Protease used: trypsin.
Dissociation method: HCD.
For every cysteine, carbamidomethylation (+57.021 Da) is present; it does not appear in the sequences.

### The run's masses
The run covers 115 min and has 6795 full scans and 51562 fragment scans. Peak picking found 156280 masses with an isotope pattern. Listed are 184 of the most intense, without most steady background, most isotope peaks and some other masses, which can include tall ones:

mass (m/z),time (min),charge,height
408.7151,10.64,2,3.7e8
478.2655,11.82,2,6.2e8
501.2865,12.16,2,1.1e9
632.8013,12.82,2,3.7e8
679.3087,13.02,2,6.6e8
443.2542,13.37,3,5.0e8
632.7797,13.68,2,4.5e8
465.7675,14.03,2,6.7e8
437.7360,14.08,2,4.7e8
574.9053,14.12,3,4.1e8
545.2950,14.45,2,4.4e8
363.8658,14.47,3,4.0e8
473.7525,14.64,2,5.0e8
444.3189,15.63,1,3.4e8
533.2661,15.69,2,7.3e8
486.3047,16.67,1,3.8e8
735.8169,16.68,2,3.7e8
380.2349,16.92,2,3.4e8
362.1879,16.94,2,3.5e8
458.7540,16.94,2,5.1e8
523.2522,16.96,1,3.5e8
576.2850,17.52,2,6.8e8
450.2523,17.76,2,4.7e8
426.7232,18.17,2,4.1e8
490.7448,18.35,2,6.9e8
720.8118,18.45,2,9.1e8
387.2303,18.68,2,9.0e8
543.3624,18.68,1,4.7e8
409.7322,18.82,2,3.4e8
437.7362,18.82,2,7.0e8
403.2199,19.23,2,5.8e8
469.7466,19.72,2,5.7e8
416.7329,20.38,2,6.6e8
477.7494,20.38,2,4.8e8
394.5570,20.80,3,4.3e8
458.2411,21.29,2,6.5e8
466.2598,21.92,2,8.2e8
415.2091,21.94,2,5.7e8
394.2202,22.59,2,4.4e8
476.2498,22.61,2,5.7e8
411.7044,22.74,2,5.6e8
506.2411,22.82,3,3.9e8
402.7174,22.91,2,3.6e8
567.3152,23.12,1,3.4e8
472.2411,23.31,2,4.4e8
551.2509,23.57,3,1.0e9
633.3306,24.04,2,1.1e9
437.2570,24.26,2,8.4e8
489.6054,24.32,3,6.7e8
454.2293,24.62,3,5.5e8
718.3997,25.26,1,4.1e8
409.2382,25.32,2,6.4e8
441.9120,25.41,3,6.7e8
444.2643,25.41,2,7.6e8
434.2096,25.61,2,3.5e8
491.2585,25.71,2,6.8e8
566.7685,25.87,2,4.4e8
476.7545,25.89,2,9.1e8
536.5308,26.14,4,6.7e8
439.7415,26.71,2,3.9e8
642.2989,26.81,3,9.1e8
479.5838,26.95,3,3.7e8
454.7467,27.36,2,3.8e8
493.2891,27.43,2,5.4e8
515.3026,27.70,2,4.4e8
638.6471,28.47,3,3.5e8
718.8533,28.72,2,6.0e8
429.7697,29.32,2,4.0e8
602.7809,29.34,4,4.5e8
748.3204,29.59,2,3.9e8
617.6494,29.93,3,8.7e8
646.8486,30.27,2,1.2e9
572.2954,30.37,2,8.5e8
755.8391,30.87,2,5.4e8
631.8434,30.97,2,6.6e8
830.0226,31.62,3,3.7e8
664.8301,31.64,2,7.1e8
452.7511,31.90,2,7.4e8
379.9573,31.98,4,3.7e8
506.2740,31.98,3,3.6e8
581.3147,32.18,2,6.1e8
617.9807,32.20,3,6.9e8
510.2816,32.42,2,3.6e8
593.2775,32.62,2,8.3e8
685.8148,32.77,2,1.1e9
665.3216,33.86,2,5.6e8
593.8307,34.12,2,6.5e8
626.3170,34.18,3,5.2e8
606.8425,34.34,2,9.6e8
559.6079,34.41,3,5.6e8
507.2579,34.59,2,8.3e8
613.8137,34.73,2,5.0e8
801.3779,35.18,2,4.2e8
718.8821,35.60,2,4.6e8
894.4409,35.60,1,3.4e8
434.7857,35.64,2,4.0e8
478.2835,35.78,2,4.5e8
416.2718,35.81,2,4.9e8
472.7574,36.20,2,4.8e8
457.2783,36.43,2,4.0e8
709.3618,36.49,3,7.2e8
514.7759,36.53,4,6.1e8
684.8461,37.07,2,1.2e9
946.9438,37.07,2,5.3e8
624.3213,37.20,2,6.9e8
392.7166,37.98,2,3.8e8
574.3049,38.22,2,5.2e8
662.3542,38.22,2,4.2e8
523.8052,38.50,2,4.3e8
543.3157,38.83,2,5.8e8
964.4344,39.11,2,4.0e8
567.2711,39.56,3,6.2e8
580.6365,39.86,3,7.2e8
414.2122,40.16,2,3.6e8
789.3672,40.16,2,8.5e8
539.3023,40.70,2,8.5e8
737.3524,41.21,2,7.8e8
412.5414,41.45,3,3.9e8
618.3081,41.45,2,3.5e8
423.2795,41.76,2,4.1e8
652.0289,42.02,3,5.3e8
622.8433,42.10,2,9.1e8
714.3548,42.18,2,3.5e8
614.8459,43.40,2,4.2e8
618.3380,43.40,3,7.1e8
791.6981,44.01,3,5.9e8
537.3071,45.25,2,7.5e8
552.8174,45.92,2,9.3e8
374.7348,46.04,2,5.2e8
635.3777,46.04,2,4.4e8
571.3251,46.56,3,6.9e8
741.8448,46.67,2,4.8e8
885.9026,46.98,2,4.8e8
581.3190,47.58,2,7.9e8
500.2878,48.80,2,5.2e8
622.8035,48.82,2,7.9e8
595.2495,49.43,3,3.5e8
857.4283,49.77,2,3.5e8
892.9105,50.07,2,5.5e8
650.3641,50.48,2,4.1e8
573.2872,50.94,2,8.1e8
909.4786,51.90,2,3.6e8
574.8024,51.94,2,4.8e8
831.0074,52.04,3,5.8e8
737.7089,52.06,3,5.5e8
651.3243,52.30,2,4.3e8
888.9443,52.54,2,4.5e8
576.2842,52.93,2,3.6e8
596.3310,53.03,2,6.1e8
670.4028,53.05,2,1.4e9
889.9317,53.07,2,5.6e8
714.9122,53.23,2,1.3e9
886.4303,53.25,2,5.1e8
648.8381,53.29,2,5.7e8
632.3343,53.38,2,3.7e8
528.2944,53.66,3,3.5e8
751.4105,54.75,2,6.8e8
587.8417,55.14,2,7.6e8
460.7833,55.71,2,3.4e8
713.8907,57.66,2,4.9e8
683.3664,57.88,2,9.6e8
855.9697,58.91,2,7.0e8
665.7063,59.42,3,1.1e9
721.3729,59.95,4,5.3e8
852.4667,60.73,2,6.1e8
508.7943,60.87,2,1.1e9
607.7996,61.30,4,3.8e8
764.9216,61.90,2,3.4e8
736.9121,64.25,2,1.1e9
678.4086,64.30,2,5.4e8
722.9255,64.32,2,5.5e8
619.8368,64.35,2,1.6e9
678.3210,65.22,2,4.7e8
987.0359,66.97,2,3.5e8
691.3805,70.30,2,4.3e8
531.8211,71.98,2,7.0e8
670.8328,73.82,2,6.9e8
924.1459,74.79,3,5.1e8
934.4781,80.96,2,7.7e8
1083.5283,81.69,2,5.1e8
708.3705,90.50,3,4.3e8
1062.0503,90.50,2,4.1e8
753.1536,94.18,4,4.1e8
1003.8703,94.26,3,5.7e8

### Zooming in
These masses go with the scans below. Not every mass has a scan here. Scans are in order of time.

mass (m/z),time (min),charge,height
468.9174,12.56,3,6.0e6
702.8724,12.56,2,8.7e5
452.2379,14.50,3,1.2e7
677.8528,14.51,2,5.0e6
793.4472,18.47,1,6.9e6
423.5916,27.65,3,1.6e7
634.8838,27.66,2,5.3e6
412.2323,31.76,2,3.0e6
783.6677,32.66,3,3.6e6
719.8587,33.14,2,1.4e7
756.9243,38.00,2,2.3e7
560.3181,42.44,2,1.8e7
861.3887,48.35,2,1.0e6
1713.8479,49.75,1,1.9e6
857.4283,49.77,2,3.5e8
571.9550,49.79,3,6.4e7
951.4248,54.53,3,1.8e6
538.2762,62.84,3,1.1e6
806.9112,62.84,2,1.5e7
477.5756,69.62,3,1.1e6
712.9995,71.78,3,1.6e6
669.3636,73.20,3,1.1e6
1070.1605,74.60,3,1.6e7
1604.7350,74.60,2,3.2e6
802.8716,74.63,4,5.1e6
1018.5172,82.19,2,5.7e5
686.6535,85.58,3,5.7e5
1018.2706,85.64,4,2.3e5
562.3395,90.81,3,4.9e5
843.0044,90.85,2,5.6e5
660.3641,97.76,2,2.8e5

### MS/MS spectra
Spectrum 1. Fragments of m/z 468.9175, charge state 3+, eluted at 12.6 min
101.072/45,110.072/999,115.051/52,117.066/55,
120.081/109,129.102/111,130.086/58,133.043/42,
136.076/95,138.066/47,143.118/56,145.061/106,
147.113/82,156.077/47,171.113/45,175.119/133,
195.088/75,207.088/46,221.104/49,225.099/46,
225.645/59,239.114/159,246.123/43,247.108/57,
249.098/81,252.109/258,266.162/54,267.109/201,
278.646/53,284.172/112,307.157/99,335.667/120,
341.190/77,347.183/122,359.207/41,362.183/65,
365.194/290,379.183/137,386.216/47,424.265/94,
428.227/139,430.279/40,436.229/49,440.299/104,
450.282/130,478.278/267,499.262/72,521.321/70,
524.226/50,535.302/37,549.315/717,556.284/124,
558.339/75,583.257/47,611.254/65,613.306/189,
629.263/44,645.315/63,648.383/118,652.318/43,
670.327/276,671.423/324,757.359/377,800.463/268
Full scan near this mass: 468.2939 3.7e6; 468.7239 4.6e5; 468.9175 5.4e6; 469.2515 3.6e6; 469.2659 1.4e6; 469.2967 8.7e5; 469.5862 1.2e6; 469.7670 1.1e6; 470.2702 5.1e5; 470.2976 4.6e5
Proposed peptide: HNLIAVSGGGASGHK, probability 0.99
Peak identities: {"110.072": "imm H", "115.051": "GG internal", "117.066": "SG-CO internal", "129.102": "y1-H2O", "130.086": "y1-NH3", "143.118": "AV-CO internal", "145.061": "SG internal", "147.113": "y1", "171.113": "AV internal", "195.088": "GH internal", "252.109": "b2", "266.162": "y2-H2O", "278.646": "y6++", "284.172": "y2", "307.157": "y7++", "335.667": "y8++", "341.190": "y3", "347.183": "b3-H2O", "359.207": "b7-H2O++", "365.194": "b3", "379.183": "y9++", "428.227": "y4", "450.282": "a4", "478.278": "b4", "499.262": "y5", "521.321": "a5", "549.315": "b5", "556.284": "y6", "613.306": "y7", "648.383": "b6", "652.318": "y8-H2O", "670.327": "y8", "757.359": "y9"}
Looks chimeric with: HELQAAIR [z=2] - y1 175.119, b2 267.109, y4 430.279, y5 558.339, y6 671.423, y7 800.463

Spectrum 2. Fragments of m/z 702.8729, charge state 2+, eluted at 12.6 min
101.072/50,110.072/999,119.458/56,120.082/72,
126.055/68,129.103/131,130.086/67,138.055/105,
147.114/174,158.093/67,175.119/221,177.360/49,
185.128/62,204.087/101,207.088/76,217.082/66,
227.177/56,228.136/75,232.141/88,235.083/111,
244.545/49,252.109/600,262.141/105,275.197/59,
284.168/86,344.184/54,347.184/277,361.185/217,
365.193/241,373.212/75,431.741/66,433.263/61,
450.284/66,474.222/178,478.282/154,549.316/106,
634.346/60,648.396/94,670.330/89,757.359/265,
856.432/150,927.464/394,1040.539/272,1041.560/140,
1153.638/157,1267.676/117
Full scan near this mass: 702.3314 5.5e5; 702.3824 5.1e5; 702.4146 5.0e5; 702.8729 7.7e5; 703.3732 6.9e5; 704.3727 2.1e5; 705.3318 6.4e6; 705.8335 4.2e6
The same neutral mass as scan 1, in a different charge state and at about the same time. The peaks in common include that scan's b2, b3, b4, b5, y1, y2, y8 and y9.
Proposed peptide: HNLIAVSGGGASGHK, probability 0.99
Peak identities: {"110.072": "imm H", "129.103": "y1-H2O", "130.086": "y1-NH3", "147.114": "y1", "185.128": "IA internal", "227.177": "LI internal", "228.136": "NL internal", "235.083": "b2-NH3", "252.109": "b2", "284.168": "y2", "347.184": "b3-H2O", "365.193": "b3", "450.284": "a4", "478.282": "b4", "549.316": "b5", "634.346": "y14++", "670.330": "y8", "757.359": "y9", "856.432": "y10", "927.464": "y11", "1040.539": "y12", "1153.638": "y13", "1267.676": "y14"}

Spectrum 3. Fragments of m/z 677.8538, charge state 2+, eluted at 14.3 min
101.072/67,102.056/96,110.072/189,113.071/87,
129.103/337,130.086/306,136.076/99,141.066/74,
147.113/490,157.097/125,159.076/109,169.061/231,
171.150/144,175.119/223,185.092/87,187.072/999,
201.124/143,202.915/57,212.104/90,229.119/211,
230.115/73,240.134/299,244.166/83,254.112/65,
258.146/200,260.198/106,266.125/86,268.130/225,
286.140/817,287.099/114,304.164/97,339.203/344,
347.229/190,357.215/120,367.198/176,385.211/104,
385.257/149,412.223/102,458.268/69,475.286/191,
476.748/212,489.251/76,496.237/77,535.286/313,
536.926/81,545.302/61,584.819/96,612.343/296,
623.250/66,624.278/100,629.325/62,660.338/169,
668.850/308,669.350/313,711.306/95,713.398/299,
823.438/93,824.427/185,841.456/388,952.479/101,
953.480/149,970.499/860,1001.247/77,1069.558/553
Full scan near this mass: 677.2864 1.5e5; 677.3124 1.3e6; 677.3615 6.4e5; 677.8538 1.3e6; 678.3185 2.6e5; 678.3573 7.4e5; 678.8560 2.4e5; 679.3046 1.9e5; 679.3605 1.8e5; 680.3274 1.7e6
Proposed peptide: EGVVEQTHQSLK, probability 0.99
Peak identities: {"101.072": "imm Q", "102.056": "a1", "110.072": "imm H", "129.103": "y1-H2O", "130.086": "y1-NH3", "147.113": "y1", "157.097": "GV internal", "159.076": "a2", "169.061": "b2-H2O", "187.072": "b2", "201.124": "SL internal", "212.104": "QT-H2O internal", "229.119": "VE internal", "230.115": "QT internal", "258.146": "a3", "260.198": "y2", "266.125": "HQ internal", "268.130": "b3-H2O", "286.140": "b3", "347.229": "y3", "357.215": "a4", "367.198": "b4-H2O", "385.211": "b4", "412.223": "y7-H2O++", "458.268": "y4-NH3", "475.286": "y4", "476.748": "y8-H2O++", "496.237": "b5-H2O", "535.286": "y9++", "584.819": "y10++", "612.343": "y5", "668.850": "parent-H2O++", "669.350": "parent-NH3++", "713.398": "y6", "823.438": "y7-H2O", "824.427": "y7-NH3", "841.456": "y7", "952.479": "y8-H2O", "953.480": "y8-NH3", "970.499": "y8", "1069.558": "y9"}

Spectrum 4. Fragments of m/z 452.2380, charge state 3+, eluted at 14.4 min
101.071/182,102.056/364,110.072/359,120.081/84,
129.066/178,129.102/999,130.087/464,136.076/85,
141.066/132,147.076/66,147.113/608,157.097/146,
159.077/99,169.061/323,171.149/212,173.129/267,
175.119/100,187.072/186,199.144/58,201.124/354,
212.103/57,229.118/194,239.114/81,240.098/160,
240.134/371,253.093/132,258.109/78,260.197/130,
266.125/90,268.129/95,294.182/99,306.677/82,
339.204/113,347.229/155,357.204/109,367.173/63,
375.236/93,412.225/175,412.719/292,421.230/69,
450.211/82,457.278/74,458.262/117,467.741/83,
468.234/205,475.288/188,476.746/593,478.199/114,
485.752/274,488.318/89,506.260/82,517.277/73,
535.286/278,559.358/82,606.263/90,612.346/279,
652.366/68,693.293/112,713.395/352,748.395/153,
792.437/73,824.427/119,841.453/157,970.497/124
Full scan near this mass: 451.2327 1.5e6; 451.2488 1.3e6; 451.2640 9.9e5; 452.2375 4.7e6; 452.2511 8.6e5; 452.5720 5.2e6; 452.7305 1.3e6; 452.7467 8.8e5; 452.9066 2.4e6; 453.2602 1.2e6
The same neutral mass as scan 3, in a different charge state and at about the same time. The peaks in common include that scan's y2, y3, y4, y5, y6, y7, y8 and y9++.
Proposed peptide: EGVVEQTHQSLK, probability 0.99
Peak identities: {"101.071": "imm Q", "102.056": "a1", "110.072": "imm H", "129.102": "y1-H2O", "130.087": "y1-NH3", "147.113": "y1", "157.097": "GV internal", "159.077": "a2", "169.061": "b2-H2O", "171.149": "VV-CO internal", "173.129": "SL-CO internal", "187.072": "b2", "199.144": "VV internal", "201.124": "SL internal", "229.118": "VE internal", "239.114": "TH internal", "240.098": "EQ-H2O internal", "258.109": "EQ internal", "260.197": "y2", "266.125": "HQ internal", "268.129": "b3-H2O", "306.677": "y5++", "347.229": "y3", "357.204": "y6++", "367.173": "QTH internal", "412.225": "y7-H2O++", "412.719": "y7-NH3++", "421.230": "y7++", "457.278": "y4-H2O", "458.262": "y4-NH3", "475.288": "y4", "476.746": "y8-H2O++", "485.752": "y8++", "535.286": "y9++", "612.346": "y5", "713.395": "y6", "824.427": "y7-NH3", "841.453": "y7", "970.497": "y8"}

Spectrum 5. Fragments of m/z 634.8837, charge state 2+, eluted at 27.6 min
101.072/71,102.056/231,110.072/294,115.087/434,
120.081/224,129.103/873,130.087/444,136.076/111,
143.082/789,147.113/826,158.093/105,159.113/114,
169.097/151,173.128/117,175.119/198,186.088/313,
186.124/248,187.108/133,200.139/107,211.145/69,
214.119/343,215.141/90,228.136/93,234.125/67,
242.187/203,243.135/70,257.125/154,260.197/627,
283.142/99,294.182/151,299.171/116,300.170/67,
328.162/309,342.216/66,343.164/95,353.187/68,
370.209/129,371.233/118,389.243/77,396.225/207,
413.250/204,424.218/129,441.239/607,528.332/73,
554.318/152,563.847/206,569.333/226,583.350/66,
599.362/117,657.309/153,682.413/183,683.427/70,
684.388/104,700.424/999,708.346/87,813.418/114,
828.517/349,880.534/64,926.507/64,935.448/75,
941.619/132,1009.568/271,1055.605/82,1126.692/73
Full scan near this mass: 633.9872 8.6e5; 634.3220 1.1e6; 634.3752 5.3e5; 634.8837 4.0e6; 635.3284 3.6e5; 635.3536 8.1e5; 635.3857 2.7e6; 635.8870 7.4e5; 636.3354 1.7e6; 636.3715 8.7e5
Proposed peptide: AAANLKPTLEIK, probability 0.99
Peak identities: {"102.056": "imm E", "115.087": "a2", "129.103": "y1-H2O", "130.087": "y1-NH3", "143.082": "b2", "147.113": "y1", "158.093": "AN-CO internal", "186.088": "AN internal", "186.124": "a3", "200.139": "NL-CO internal", "214.119": "b3", "215.141": "TL internal", "228.136": "NL internal", "242.187": "y2-H2O", "243.135": "LE internal", "257.125": "AAN internal", "260.197": "y2", "299.171": "ANL internal", "328.162": "b4", "370.209": "AANL internal", "371.233": "y3-H2O", "389.243": "y3", "413.250": "a5", "424.218": "b5-NH3", "441.239": "b5", "528.332": "y9++", "554.318": "PTLEI internal", "563.847": "y10++", "569.333": "b6", "599.362": "y11++", "682.413": "y6-H2O", "700.424": "y6", "828.517": "y7", "880.534": "b9", "941.619": "y8", "1009.568": "b10", "1126.692": "y10"}

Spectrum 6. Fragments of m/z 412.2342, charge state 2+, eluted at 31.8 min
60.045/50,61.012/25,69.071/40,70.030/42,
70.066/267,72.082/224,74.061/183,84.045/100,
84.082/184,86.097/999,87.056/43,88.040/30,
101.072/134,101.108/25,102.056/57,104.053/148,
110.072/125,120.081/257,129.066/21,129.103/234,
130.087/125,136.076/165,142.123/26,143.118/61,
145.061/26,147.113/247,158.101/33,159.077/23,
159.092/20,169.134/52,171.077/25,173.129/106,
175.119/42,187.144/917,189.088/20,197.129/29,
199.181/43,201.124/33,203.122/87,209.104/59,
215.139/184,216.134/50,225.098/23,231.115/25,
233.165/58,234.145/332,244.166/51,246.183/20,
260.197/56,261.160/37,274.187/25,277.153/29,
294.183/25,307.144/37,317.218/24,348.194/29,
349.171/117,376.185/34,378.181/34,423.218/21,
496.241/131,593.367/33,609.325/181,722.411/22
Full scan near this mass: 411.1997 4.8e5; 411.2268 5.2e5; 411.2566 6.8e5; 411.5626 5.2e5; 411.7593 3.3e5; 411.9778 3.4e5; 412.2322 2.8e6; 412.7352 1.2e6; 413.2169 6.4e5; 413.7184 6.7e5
Proposed peptide: TLIFDSK, probability 0.99
Peak identities: {"60.045": "imm S", "74.061": "a1", "84.082": "imm K-NH3", "86.097": "imm L/I", "88.040": "imm D", "101.108": "imm K", "120.081": "imm F", "129.103": "y1-H2O", "130.087": "y1-NH3", "147.113": "y1", "187.144": "a2", "197.129": "b2-H2O", "215.139": "b2", "216.134": "y2-H2O", "233.165": "IF-CO internal", "234.145": "y2", "261.160": "IF internal", "349.171": "y3", "376.185": "IFD internal", "496.241": "y4", "609.325": "y5", "722.411": "y6"}

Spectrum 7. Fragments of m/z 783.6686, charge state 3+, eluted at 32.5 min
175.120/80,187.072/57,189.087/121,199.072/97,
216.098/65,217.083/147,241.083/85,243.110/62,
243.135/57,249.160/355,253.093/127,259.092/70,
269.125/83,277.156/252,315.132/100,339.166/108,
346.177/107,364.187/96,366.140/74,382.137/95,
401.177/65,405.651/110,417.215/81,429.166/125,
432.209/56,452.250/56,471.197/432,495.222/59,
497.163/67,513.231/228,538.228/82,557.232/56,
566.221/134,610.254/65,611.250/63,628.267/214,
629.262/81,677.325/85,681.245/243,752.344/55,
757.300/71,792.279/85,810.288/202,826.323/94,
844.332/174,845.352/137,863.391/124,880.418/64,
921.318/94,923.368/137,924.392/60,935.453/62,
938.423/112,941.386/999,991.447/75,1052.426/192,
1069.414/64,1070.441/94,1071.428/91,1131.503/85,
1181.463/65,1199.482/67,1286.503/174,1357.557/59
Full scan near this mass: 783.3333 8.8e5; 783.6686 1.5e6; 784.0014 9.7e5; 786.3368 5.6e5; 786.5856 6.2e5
Proposed peptide: not identified

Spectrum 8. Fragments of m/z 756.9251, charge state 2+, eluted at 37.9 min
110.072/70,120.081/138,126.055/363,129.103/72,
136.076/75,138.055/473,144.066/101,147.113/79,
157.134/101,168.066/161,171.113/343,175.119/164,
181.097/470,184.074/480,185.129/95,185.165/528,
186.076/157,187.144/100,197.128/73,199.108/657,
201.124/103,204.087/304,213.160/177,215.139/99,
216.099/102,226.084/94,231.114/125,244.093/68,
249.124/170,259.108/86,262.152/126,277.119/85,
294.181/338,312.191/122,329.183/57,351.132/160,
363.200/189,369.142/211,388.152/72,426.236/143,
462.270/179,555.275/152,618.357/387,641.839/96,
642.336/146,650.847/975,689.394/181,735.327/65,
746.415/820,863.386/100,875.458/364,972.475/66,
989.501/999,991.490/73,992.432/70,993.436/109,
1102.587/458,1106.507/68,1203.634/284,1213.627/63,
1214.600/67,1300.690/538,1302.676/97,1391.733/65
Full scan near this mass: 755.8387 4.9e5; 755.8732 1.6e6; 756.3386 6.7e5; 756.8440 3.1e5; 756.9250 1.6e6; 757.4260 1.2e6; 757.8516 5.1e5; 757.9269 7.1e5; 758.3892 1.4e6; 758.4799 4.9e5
Proposed peptide: IVPTINEGAGVVTSR, probability 0.99
Peak identities: {"171.113": "PT-CO internal", "175.119": "y1", "181.097": "PT-H2O internal", "185.165": "a2", "187.144": "TI-CO internal", "197.128": "VP internal", "199.108": "PT internal", "201.124": "VT internal", "213.160": "b2", "215.139": "TI internal", "216.099": "NE-CO internal", "226.084": "NE-H2O internal", "244.093": "NE internal", "262.152": "y2", "294.181": "PTI-H2O internal", "312.191": "PTI internal", "329.183": "TIN internal", "363.200": "y3", "426.236": "PTIN internal", "462.270": "y4", "555.275": "PTINE internal", "618.357": "y6", "641.839": "y13-H2O++", "642.336": "y13-NH3++", "650.847": "y13++", "689.394": "y7", "746.415": "y8", "875.458": "y9", "972.475": "y10-NH3", "989.501": "y10", "1102.587": "y11", "1203.634": "y12", "1300.690": "y13"}

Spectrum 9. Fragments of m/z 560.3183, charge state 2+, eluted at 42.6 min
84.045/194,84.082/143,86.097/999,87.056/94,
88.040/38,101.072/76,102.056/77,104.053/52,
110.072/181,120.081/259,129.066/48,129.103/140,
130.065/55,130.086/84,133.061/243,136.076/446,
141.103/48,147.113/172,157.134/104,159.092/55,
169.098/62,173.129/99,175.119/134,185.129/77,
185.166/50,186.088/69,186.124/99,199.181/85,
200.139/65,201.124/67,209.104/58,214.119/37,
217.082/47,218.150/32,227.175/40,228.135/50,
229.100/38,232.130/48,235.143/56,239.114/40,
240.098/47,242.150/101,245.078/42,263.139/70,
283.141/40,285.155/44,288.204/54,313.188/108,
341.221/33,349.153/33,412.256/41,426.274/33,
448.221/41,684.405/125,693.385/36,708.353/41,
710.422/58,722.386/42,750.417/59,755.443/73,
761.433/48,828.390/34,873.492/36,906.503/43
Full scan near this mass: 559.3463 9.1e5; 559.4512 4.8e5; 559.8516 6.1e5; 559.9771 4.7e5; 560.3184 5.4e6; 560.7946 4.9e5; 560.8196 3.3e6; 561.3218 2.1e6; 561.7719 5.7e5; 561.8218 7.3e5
Proposed peptide: NLHAPAEVLR, probability 0.55
Peak identities: {"84.045": "imm E-H2O", "86.097": "imm L/I", "87.056": "a1", "102.056": "imm E", "110.072": "imm H", "175.119": "y1", "200.139": "a2", "228.135": "b2", "288.204": "y2", "684.405": "y6", "755.443": "y7"}

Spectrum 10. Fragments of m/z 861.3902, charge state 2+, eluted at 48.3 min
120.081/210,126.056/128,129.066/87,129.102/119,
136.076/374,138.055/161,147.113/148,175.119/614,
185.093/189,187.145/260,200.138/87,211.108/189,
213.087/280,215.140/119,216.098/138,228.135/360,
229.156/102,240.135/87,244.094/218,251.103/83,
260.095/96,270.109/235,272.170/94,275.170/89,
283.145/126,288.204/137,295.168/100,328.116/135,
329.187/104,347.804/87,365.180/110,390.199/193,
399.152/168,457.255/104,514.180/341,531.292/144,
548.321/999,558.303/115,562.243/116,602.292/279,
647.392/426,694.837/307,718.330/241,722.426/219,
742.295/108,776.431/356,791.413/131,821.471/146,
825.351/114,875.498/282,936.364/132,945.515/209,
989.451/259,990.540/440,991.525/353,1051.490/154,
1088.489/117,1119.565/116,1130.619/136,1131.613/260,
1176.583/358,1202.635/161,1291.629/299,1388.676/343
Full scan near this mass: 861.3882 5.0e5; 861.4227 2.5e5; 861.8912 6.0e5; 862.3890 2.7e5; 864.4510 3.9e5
Proposed peptide: MSDPDGEDVEVPYIR, probability 0.99
Peak identities: {"136.076": "imm Y", "175.119": "y1", "270.109": "PDG internal", "288.204": "y2", "328.116": "DPD internal", "399.152": "PDGE internal", "514.180": "PDGED internal", "531.292": "y4-NH3", "548.321": "y4", "647.392": "y5", "694.837": "y12++", "776.431": "y6", "875.498": "y7", "990.540": "y8", "1119.565": "y9", "1176.583": "y10", "1291.629": "y11", "1388.676": "y12"}

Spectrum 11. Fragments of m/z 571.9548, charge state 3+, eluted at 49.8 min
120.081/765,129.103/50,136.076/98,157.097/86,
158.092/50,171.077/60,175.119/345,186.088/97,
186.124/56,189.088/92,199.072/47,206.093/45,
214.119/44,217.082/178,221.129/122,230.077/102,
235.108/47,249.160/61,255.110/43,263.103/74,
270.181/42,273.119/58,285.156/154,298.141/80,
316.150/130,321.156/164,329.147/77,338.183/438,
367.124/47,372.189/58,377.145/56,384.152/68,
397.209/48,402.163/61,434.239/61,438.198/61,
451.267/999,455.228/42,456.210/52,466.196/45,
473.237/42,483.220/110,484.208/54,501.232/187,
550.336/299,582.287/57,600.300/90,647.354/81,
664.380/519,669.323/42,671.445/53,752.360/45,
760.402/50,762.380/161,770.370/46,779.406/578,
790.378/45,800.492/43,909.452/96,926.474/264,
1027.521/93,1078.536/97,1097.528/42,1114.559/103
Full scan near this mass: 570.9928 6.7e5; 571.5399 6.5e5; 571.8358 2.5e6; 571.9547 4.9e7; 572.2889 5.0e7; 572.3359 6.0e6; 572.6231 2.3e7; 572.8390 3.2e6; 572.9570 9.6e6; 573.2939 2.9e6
Proposed peptide: VGQSEVSTFDNVIYR, probability 0.99
Peak identities: {"120.081": "imm F", "129.103": "a2", "136.076": "imm Y", "157.097": "b2", "158.092": "y1-NH3", "171.077": "ST-H2O internal", "175.119": "y1", "186.088": "GQ internal", "186.124": "NV-CO internal", "189.088": "ST internal", "199.072": "SE-H2O internal", "214.119": "NV internal", "217.082": "SE internal", "230.077": "DN internal", "235.108": "FD-CO internal", "255.110": "GQS-H2O internal", "263.103": "FD internal", "273.119": "GQS internal", "285.156": "b3", "298.141": "SEV-H2O internal", "316.150": "SEV internal", "321.156": "y2-NH3", "329.147": "DNV internal", "338.183": "y2", "372.189": "b4", "377.145": "FDN internal", "402.163": "GQSE internal", "434.239": "y3-NH3", "451.267": "y3", "455.228": "y7-NH3++", "473.237": "a5", "483.220": "b5-H2O", "484.208": "b5-NH3", "501.232": "b5", "550.336": "y4", "582.287": "b6-H2O", "600.300": "b6", "647.354": "y5-NH3", "664.380": "y5", "669.323": "b7-H2O", "762.380": "y6-NH3", "770.370": "b8-H2O", "779.406": "y6", "909.452": "y7-NH3", "926.474": "y7", "1027.521": "y8", "1097.528": "y9-NH3", "1114.559": "y9"}

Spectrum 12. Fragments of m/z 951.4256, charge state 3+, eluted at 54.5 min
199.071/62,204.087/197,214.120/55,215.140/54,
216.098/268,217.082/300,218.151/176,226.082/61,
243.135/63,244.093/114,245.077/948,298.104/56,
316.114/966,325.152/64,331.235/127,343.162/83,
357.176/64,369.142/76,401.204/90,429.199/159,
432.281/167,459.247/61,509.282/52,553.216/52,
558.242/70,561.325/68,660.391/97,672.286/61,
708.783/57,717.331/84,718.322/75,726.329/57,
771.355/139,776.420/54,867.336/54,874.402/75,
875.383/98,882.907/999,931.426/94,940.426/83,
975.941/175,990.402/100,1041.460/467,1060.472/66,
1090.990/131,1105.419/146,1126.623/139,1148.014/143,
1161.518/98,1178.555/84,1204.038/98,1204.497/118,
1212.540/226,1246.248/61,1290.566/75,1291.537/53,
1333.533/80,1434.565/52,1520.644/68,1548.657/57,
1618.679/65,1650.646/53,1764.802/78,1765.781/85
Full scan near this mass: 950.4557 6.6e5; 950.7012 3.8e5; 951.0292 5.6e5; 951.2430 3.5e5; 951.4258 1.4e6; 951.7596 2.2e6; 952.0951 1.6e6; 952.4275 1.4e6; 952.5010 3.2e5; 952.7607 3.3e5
Proposed peptide: DEAIENVMADPNNYRDDDDVETLAK, probability 0.99
Peak identities: {"214.120": "NV internal", "215.140": "TL internal", "216.098": "EN-CO internal", "217.082": "a2", "218.151": "y2", "226.082": "EN-H2O internal", "243.135": "IE internal", "244.093": "EN internal", "245.077": "b2", "298.104": "b3-H2O", "316.114": "b3", "325.152": "ENV-H2O internal", "331.235": "y3", "343.162": "ENV internal", "357.176": "IEN internal", "401.204": "a4", "429.199": "b4", "432.281": "y4", "558.242": "b5", "561.325": "y5", "660.391": "y6", "672.286": "b6", "771.355": "b7", "874.402": "y15-NH3++", "882.907": "y15++", "940.426": "y16++", "975.941": "y17++", "1041.460": "y18++", "1090.990": "y19++", "1148.014": "y20++", "1212.540": "y21++", "1764.802": "y15"}

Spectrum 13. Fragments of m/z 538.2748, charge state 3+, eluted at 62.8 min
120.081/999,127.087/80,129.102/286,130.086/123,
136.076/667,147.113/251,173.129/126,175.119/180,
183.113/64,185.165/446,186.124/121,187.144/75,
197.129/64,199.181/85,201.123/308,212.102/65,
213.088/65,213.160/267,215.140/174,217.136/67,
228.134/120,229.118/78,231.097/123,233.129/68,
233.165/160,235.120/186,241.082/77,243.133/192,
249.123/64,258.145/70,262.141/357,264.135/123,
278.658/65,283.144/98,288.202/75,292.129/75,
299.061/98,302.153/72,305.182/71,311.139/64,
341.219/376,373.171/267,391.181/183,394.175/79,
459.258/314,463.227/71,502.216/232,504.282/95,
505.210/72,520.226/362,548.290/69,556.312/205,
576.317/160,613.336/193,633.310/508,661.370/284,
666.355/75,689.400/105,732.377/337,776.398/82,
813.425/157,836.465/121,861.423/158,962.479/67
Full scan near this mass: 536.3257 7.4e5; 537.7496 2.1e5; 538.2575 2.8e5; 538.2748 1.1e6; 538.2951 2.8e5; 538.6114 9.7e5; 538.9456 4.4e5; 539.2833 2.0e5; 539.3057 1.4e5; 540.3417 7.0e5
Proposed peptide: LVQYFTEVLEEDK, probability 0.99
Peak identities: {"120.081": "imm F", "129.102": "y1-H2O", "130.086": "y1-NH3", "136.076": "imm Y", "147.113": "y1", "185.165": "a2", "213.088": "TE-H2O internal", "213.160": "b2", "215.140": "LE-CO internal", "228.134": "VQ internal", "231.097": "TE internal", "243.133": "LE internal", "249.123": "FT internal", "262.141": "y2", "264.135": "QY-CO internal", "283.144": "YF-CO internal", "292.129": "QY internal", "311.139": "YF internal", "341.219": "b3", "373.171": "y3-H2O", "391.181": "y3", "502.216": "y4-H2O", "504.282": "b4", "520.226": "y4", "633.310": "y5", "732.377": "y6", "861.423": "y7"}
Looks chimeric with: DLPHLLFYGPPGTGK [z=3] - b2 229.118, y3 305.182, y5 459.258, b4 463.227, y6 556.312, b5 576.317, b6 689.400, y8 776.398, b7 836.465

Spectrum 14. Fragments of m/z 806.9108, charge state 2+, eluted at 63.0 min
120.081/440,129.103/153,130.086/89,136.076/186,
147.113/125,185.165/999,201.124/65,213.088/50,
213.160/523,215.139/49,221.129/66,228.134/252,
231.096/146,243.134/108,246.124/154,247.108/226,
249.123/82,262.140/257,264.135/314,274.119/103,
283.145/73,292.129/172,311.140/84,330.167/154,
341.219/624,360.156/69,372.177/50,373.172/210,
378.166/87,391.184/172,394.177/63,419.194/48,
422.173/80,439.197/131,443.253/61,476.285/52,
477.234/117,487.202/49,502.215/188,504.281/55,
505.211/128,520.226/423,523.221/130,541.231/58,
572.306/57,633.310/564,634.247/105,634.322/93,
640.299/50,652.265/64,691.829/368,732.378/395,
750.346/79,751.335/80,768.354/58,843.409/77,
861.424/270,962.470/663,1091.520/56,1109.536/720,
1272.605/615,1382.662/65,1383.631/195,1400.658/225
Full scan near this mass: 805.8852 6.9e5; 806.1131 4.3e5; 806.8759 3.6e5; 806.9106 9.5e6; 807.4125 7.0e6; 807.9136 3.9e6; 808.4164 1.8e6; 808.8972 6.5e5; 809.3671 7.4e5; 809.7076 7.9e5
The same neutral mass as scan 13, at another charge and at about the same time. The peaks in common include scan 13's b4, y1, y2, y3, y4, y5, y6 and y7.
Proposed peptide: LVQYFTEVLEEDK, probability 0.99
Peak identities: {"120.081": "imm F", "129.103": "y1-H2O", "130.086": "y1-NH3", "136.076": "imm Y", "147.113": "y1", "185.165": "a2", "213.088": "TE-H2O internal", "213.160": "b2", "215.139": "LE-CO internal", "221.129": "FT-CO internal", "228.134": "VQ internal", "231.096": "TE internal", "243.134": "LE internal", "249.123": "FT internal", "262.140": "y2", "264.135": "QY-CO internal", "283.145": "YF-CO internal", "292.129": "QY internal", "311.140": "YF internal", "330.167": "TEV internal", "341.219": "b3", "360.156": "FTE-H2O internal", "372.177": "LEE internal", "373.172": "y3-H2O", "378.166": "FTE internal", "391.184": "y3", "439.197": "QYF internal", "443.253": "TEVL internal", "476.285": "a4", "477.234": "FTEV internal", "487.202": "LEED internal", "502.215": "y4-H2O", "504.281": "b4", "520.226": "y4", "541.231": "YFTE internal", "633.310": "y5", "634.322": "b5-NH3", "691.829": "y11-H2O++", "732.378": "y6", "843.409": "y7-H2O", "861.424": "y7", "962.470": "y8", "1091.520": "y9-H2O", "1109.536": "y9", "1272.605": "y10", "1382.662": "y11-H2O", "1383.631": "y11-NH3", "1400.658": "y11"}

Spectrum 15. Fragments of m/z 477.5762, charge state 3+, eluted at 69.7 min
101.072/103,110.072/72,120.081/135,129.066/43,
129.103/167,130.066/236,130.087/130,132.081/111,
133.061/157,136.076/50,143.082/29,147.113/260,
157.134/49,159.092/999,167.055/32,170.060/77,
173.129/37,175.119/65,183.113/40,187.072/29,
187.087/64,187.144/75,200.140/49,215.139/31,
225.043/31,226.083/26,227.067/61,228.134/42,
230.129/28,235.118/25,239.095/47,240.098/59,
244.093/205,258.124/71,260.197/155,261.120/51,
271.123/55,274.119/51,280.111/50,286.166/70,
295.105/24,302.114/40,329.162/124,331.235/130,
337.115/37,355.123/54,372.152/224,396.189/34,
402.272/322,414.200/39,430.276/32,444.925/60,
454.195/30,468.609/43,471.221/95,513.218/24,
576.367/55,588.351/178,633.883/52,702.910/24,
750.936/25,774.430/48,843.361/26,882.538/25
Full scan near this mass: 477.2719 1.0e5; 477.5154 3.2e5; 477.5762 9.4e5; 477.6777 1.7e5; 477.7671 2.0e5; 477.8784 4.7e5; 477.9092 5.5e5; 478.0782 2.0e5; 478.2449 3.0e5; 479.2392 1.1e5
Proposed peptide: DQQVADWWAALK, probability 0.99
Peak identities: {"101.072": "imm Q", "129.103": "y1-H2O", "130.087": "y1-NH3", "143.082": "AA internal", "147.113": "y1", "159.092": "imm W", "187.072": "AD internal", "200.140": "QV-CO internal", "226.083": "b2-H2O", "227.067": "b2-NH3", "228.134": "QV internal", "230.129": "WA-CO internal", "244.093": "b2", "258.124": "WA internal", "260.197": "y2", "274.119": "DW-CO internal", "286.166": "y5-NH3++", "302.114": "DW internal", "329.162": "WAA internal", "331.235": "y3", "355.123": "b3-NH3", "372.152": "b3", "402.272": "y4", "414.200": "QVAD internal", "454.195": "b4-NH3", "471.221": "b4", "588.351": "y5", "774.430": "y6", "843.361": "b7"}

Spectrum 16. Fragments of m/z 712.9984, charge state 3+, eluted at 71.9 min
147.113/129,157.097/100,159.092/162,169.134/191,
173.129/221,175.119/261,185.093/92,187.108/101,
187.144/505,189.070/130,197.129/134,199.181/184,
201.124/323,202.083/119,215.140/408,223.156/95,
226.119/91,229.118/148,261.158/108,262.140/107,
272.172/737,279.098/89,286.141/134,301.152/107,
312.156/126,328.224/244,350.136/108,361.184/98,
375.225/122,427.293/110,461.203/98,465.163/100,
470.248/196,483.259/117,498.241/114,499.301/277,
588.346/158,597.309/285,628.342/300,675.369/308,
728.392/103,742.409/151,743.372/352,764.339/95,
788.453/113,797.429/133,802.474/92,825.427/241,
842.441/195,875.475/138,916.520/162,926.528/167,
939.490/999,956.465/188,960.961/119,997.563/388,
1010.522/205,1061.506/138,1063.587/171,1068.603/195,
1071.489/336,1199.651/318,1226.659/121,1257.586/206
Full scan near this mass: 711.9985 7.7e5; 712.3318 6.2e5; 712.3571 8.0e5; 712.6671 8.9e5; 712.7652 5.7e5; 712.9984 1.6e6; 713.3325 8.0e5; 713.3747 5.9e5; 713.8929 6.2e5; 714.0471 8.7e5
Proposed peptide: MGIDAYDLSVDMLDVHADR as its M+1 isotope, probability 0.90
Peak identities: {"175.119": "y1", "189.070": "b2", "361.184": "y3", "498.241": "y4", "597.309": "y5", "825.427": "y7", "956.465": "y8", "1071.489": "y9", "1257.586": "y11"}

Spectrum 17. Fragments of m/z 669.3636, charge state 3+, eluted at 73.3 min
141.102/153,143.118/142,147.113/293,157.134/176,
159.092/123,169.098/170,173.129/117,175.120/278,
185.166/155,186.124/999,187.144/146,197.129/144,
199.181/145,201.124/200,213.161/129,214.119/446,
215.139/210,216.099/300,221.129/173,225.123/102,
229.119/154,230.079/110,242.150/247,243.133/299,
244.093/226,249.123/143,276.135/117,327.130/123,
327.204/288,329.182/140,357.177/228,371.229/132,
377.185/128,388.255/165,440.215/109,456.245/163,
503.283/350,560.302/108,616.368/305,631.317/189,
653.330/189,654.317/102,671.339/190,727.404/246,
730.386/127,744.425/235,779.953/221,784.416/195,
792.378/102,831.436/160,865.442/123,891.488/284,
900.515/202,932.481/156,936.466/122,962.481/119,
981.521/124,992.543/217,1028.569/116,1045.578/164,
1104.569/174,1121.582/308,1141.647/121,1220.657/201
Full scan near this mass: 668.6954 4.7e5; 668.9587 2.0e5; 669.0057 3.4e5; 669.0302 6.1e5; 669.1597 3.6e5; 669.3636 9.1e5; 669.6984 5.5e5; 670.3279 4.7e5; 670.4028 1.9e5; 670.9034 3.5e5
Proposed peptide: NVLESQIVETFQIDQLK as its M+2 isotope, probability 0.99
Peak identities: {"147.113": "y1", "185.166": "VL-CO internal", "186.124": "a2", "201.124": "VE-CO internal", "213.161": "VL internal", "214.119": "b2", "215.139": "LE-CO internal", "216.099": "SQ internal", "221.129": "TF-CO internal", "225.123": "LE-H2O internal", "229.119": "VE internal", "242.150": "QI internal", "243.133": "LE internal", "244.093": "DQ internal", "249.123": "TF internal", "276.135": "FQ internal", "327.204": "b3", "329.182": "SQI internal", "357.177": "QID internal", "371.229": "y3-NH3", "377.185": "TFQ internal", "388.255": "y3", "456.245": "b4", "503.283": "y4", "616.368": "y5", "653.330": "b6-H2O", "654.317": "b6-NH3", "671.339": "b6", "727.404": "y6-NH3", "744.425": "y6", "784.416": "b7", "891.488": "y7", "992.543": "y8", "1104.569": "y9-NH3", "1121.582": "y9", "1220.657": "y10"}

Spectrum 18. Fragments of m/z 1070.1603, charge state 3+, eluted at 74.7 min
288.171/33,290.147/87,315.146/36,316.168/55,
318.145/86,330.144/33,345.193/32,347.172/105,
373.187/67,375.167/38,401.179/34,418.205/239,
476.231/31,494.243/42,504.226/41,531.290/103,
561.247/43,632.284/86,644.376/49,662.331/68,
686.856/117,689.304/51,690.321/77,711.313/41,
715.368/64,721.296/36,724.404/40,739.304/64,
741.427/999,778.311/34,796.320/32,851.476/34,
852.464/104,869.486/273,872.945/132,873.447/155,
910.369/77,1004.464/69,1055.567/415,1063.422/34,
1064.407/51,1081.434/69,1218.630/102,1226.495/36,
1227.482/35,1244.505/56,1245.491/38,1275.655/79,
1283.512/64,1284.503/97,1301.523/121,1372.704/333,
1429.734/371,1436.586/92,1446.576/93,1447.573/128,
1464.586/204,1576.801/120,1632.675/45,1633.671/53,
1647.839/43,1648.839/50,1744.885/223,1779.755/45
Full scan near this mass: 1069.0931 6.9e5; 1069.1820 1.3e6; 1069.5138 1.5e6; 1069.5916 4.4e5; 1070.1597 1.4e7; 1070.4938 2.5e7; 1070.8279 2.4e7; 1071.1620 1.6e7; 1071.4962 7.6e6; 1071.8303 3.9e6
Proposed peptide: PSYGGGGYGNGGGYGYPAFGPGYWQPLIQDR, probability 0.99
Peak identities: {"290.147": "y2", "315.146": "WQ internal", "316.168": "PAF internal", "318.145": "GYP internal", "330.144": "b3-H2O", "373.187": "PAFG internal", "375.167": "GPGY internal", "401.179": "y3-NH3", "418.205": "y3", "504.226": "PGYW internal", "531.290": "y4", "632.284": "PGYWQ internal", "644.376": "y5", "686.856": "y11++", "711.313": "a8", "715.368": "y12++", "721.296": "b8-H2O", "724.404": "y6-NH3", "739.304": "b8", "741.427": "y6", "778.311": "b9-H2O", "796.320": "b9", "851.476": "y7-H2O", "852.464": "y7-NH3", "869.486": "y7", "872.945": "y15++", "873.447": "y15++ isotope", "910.369": "b10", "1055.567": "y8", "1063.422": "b13-H2O", "1064.407": "b13-NH3", "1081.434": "b13", "1218.630": "y9", "1226.495": "b14-H2O", "1227.482": "b14-NH3", "1244.505": "b14", "1275.655": "y10", "1283.512": "b15-H2O", "1284.503": "b15-NH3", "1301.523": "b15", "1372.704": "y11", "1429.734": "y12", "1436.586": "a16", "1446.576": "b16-H2O", "1447.573": "b16-NH3", "1464.586": "b16", "1576.801": "y13", "1632.675": "b18", "1633.671": "b18 isotope", "1647.839": "y14", "1648.839": "y14 isotope", "1744.885": "y15", "1779.755": "b19"}

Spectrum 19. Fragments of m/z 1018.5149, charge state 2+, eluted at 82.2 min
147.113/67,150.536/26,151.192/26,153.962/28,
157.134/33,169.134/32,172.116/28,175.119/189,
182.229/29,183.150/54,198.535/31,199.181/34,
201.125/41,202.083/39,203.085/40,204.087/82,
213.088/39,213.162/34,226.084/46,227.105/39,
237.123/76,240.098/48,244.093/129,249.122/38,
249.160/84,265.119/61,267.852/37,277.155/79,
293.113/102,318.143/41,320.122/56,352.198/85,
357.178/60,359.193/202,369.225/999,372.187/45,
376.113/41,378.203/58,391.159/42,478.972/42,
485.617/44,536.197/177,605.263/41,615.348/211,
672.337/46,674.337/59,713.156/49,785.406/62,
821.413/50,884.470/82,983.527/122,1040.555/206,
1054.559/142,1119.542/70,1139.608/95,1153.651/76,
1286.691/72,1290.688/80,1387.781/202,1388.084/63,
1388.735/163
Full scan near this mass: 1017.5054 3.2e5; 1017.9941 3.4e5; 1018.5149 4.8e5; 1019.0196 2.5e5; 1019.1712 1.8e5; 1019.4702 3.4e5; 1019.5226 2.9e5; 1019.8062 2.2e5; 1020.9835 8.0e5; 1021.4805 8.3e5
Proposed peptide: YEQDITFVGVVGMLDPPR, probability 0.99
Peak identities: {"175.119": "y1", "213.088": "DP internal", "244.093": "QD internal", "249.122": "TF internal", "265.119": "a2", "293.113": "b2", "352.198": "y3-NH3", "357.178": "QDI internal", "369.225": "y3", "536.197": "b4", "785.406": "y7", "884.470": "y8", "983.527": "y9", "1040.555": "y10", "1286.691": "y12"}

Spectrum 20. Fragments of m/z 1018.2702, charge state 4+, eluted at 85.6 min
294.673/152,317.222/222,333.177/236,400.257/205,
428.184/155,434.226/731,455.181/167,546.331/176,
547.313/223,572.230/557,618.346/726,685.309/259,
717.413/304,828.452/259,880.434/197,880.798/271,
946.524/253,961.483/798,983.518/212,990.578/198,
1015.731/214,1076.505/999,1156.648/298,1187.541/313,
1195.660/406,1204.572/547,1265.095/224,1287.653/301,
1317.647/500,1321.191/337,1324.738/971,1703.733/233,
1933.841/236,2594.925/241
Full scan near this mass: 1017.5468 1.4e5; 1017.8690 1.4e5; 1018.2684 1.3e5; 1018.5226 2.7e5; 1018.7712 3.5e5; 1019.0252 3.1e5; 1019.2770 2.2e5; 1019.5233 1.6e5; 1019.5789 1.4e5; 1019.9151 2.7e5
Proposed peptide: none found

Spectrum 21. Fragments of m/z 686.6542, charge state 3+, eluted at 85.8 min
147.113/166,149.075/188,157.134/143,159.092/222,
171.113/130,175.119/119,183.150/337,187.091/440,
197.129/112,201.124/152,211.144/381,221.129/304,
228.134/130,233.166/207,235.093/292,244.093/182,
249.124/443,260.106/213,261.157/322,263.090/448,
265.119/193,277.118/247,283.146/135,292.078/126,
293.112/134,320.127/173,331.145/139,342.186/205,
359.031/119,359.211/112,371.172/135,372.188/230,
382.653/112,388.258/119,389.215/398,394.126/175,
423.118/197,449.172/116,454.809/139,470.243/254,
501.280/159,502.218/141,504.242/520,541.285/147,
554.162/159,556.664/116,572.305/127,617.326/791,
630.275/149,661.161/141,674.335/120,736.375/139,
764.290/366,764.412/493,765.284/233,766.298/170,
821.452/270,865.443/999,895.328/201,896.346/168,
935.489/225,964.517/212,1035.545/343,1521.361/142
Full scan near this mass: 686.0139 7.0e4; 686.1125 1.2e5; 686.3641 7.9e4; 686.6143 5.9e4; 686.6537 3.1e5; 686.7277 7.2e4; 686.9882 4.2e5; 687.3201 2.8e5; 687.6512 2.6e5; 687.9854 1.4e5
Proposed peptide: MMMCPLMQAVTFIDQNK, probability 0.99
Peak identities: {"147.113": "y1", "235.093": "a2", "261.157": "y2", "263.090": "b2", "331.145": "MQA internal", "342.186": "PLM internal", "371.172": "CPL internal", "372.188": "y3-NH3", "389.215": "y3", "394.126": "b3", "423.118": "MMC internal", "470.243": "PLMQ internal", "502.218": "MCPL internal", "504.242": "y4", "554.162": "b4", "617.326": "y5", "764.290": "b6", "865.443": "y7", "895.328": "b7", "964.517": "y8", "1035.545": "y9"}

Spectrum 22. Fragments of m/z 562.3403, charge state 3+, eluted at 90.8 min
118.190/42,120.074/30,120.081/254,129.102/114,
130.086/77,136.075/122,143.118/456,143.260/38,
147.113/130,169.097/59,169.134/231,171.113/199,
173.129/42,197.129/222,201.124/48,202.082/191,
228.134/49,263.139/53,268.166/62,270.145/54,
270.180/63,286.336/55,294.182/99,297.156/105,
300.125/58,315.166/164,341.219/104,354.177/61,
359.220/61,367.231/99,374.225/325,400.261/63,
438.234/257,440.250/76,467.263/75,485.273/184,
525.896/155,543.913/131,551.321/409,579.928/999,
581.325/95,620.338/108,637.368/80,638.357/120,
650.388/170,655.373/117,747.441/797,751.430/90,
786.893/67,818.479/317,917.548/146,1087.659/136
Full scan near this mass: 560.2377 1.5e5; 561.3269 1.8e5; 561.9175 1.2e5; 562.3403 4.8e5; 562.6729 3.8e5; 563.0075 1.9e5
Proposed peptide: GLSNLIGIVAPVIGSFK, probability 0.99
Peak identities: {"120.081": "imm F", "129.102": "y1-H2O", "130.086": "y1-NH3", "143.118": "a2", "147.113": "y1", "169.097": "AP internal", "169.134": "PV-CO internal", "171.113": "b2", "173.129": "LS-CO internal", "197.129": "PV internal", "201.124": "LS internal", "202.082": "SN internal", "228.134": "NL internal", "268.166": "VAP internal", "270.180": "GIV internal", "294.182": "y2", "297.156": "LSN-H2O internal", "315.166": "LSN internal", "341.219": "NLI internal", "354.177": "b4-H2O", "374.225": "y7++", "438.234": "y4", "467.263": "b5-H2O", "485.273": "b5", "551.321": "y5", "581.325": "b6-NH3", "637.368": "b7-H2O", "638.357": "b7-NH3", "650.388": "y6", "655.373": "b7", "747.441": "y7", "751.430": "b8-NH3", "818.479": "y8", "917.548": "y9", "1087.659": "y11"}

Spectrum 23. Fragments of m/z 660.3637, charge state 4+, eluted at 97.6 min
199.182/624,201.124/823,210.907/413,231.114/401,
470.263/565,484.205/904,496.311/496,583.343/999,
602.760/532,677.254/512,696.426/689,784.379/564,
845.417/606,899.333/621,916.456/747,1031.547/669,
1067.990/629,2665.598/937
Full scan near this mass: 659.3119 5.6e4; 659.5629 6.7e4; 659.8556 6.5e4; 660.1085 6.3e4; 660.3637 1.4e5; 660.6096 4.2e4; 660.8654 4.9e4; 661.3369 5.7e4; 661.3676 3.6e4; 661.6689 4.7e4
Proposed peptide: AILGDIIIPDGVDPAFLAALPEEMR as its M+2 isotope, probability 0.60
Peak identities: {"470.263": "b5", "484.205": "PDGVD internal", "583.343": "b6", "696.426": "b7", "845.417": "y7", "916.456": "y8"}

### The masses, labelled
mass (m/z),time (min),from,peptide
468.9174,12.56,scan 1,HNLIAVSGGGASGHK
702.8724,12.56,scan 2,HNLIAVSGGGASGHK
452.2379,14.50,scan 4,EGVVEQTHQSLK
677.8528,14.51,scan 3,EGVVEQTHQSLK
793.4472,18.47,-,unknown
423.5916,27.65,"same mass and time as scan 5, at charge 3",AAANLKPTLEIK
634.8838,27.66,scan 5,AAANLKPTLEIK
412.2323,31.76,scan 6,TLIFDSK
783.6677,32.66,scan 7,unknown
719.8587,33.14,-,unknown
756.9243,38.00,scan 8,IVPTINEGAGVVTSR
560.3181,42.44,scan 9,NLHAPAEVLR (uncertain)
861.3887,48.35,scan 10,MSDPDGEDVEVPYIR
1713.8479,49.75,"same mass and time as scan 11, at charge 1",VGQSEVSTFDNVIYR
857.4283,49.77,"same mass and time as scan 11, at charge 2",VGQSEVSTFDNVIYR
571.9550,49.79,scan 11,VGQSEVSTFDNVIYR
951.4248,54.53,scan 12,DEAIENVMADPNNYRDDDDVETLAK
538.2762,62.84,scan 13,LVQYFTEVLEEDK
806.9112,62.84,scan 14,LVQYFTEVLEEDK
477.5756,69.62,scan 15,DQQVADWWAALK
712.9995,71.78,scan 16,MGIDAYDLSVDMLDVHADR as its M+1 isotope
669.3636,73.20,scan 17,NVLESQIVETFQIDQLK as its M+2 isotope
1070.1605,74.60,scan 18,PSYGGGGYGNGGGYGYPAFGPGYWQPLIQDR
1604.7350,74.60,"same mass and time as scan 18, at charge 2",PSYGGGGYGNGGGYGYPAFGPGYWQPLIQDR
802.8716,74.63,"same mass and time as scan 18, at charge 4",PSYGGGGYGNGGGYGYPAFGPGYWQPLIQDR
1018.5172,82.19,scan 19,YEQDITFVGVVGMLDPPR
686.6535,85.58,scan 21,MMMCPLMQAVTFIDQNK
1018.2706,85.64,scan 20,unknown
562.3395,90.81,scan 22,GLSNLIGIVAPVIGSFK
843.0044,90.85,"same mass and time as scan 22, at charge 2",GLSNLIGIVAPVIGSFK
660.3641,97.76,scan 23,AILGDIIIPDGVDPAFLAALPEEMR as its M+2 isotope (uncertain)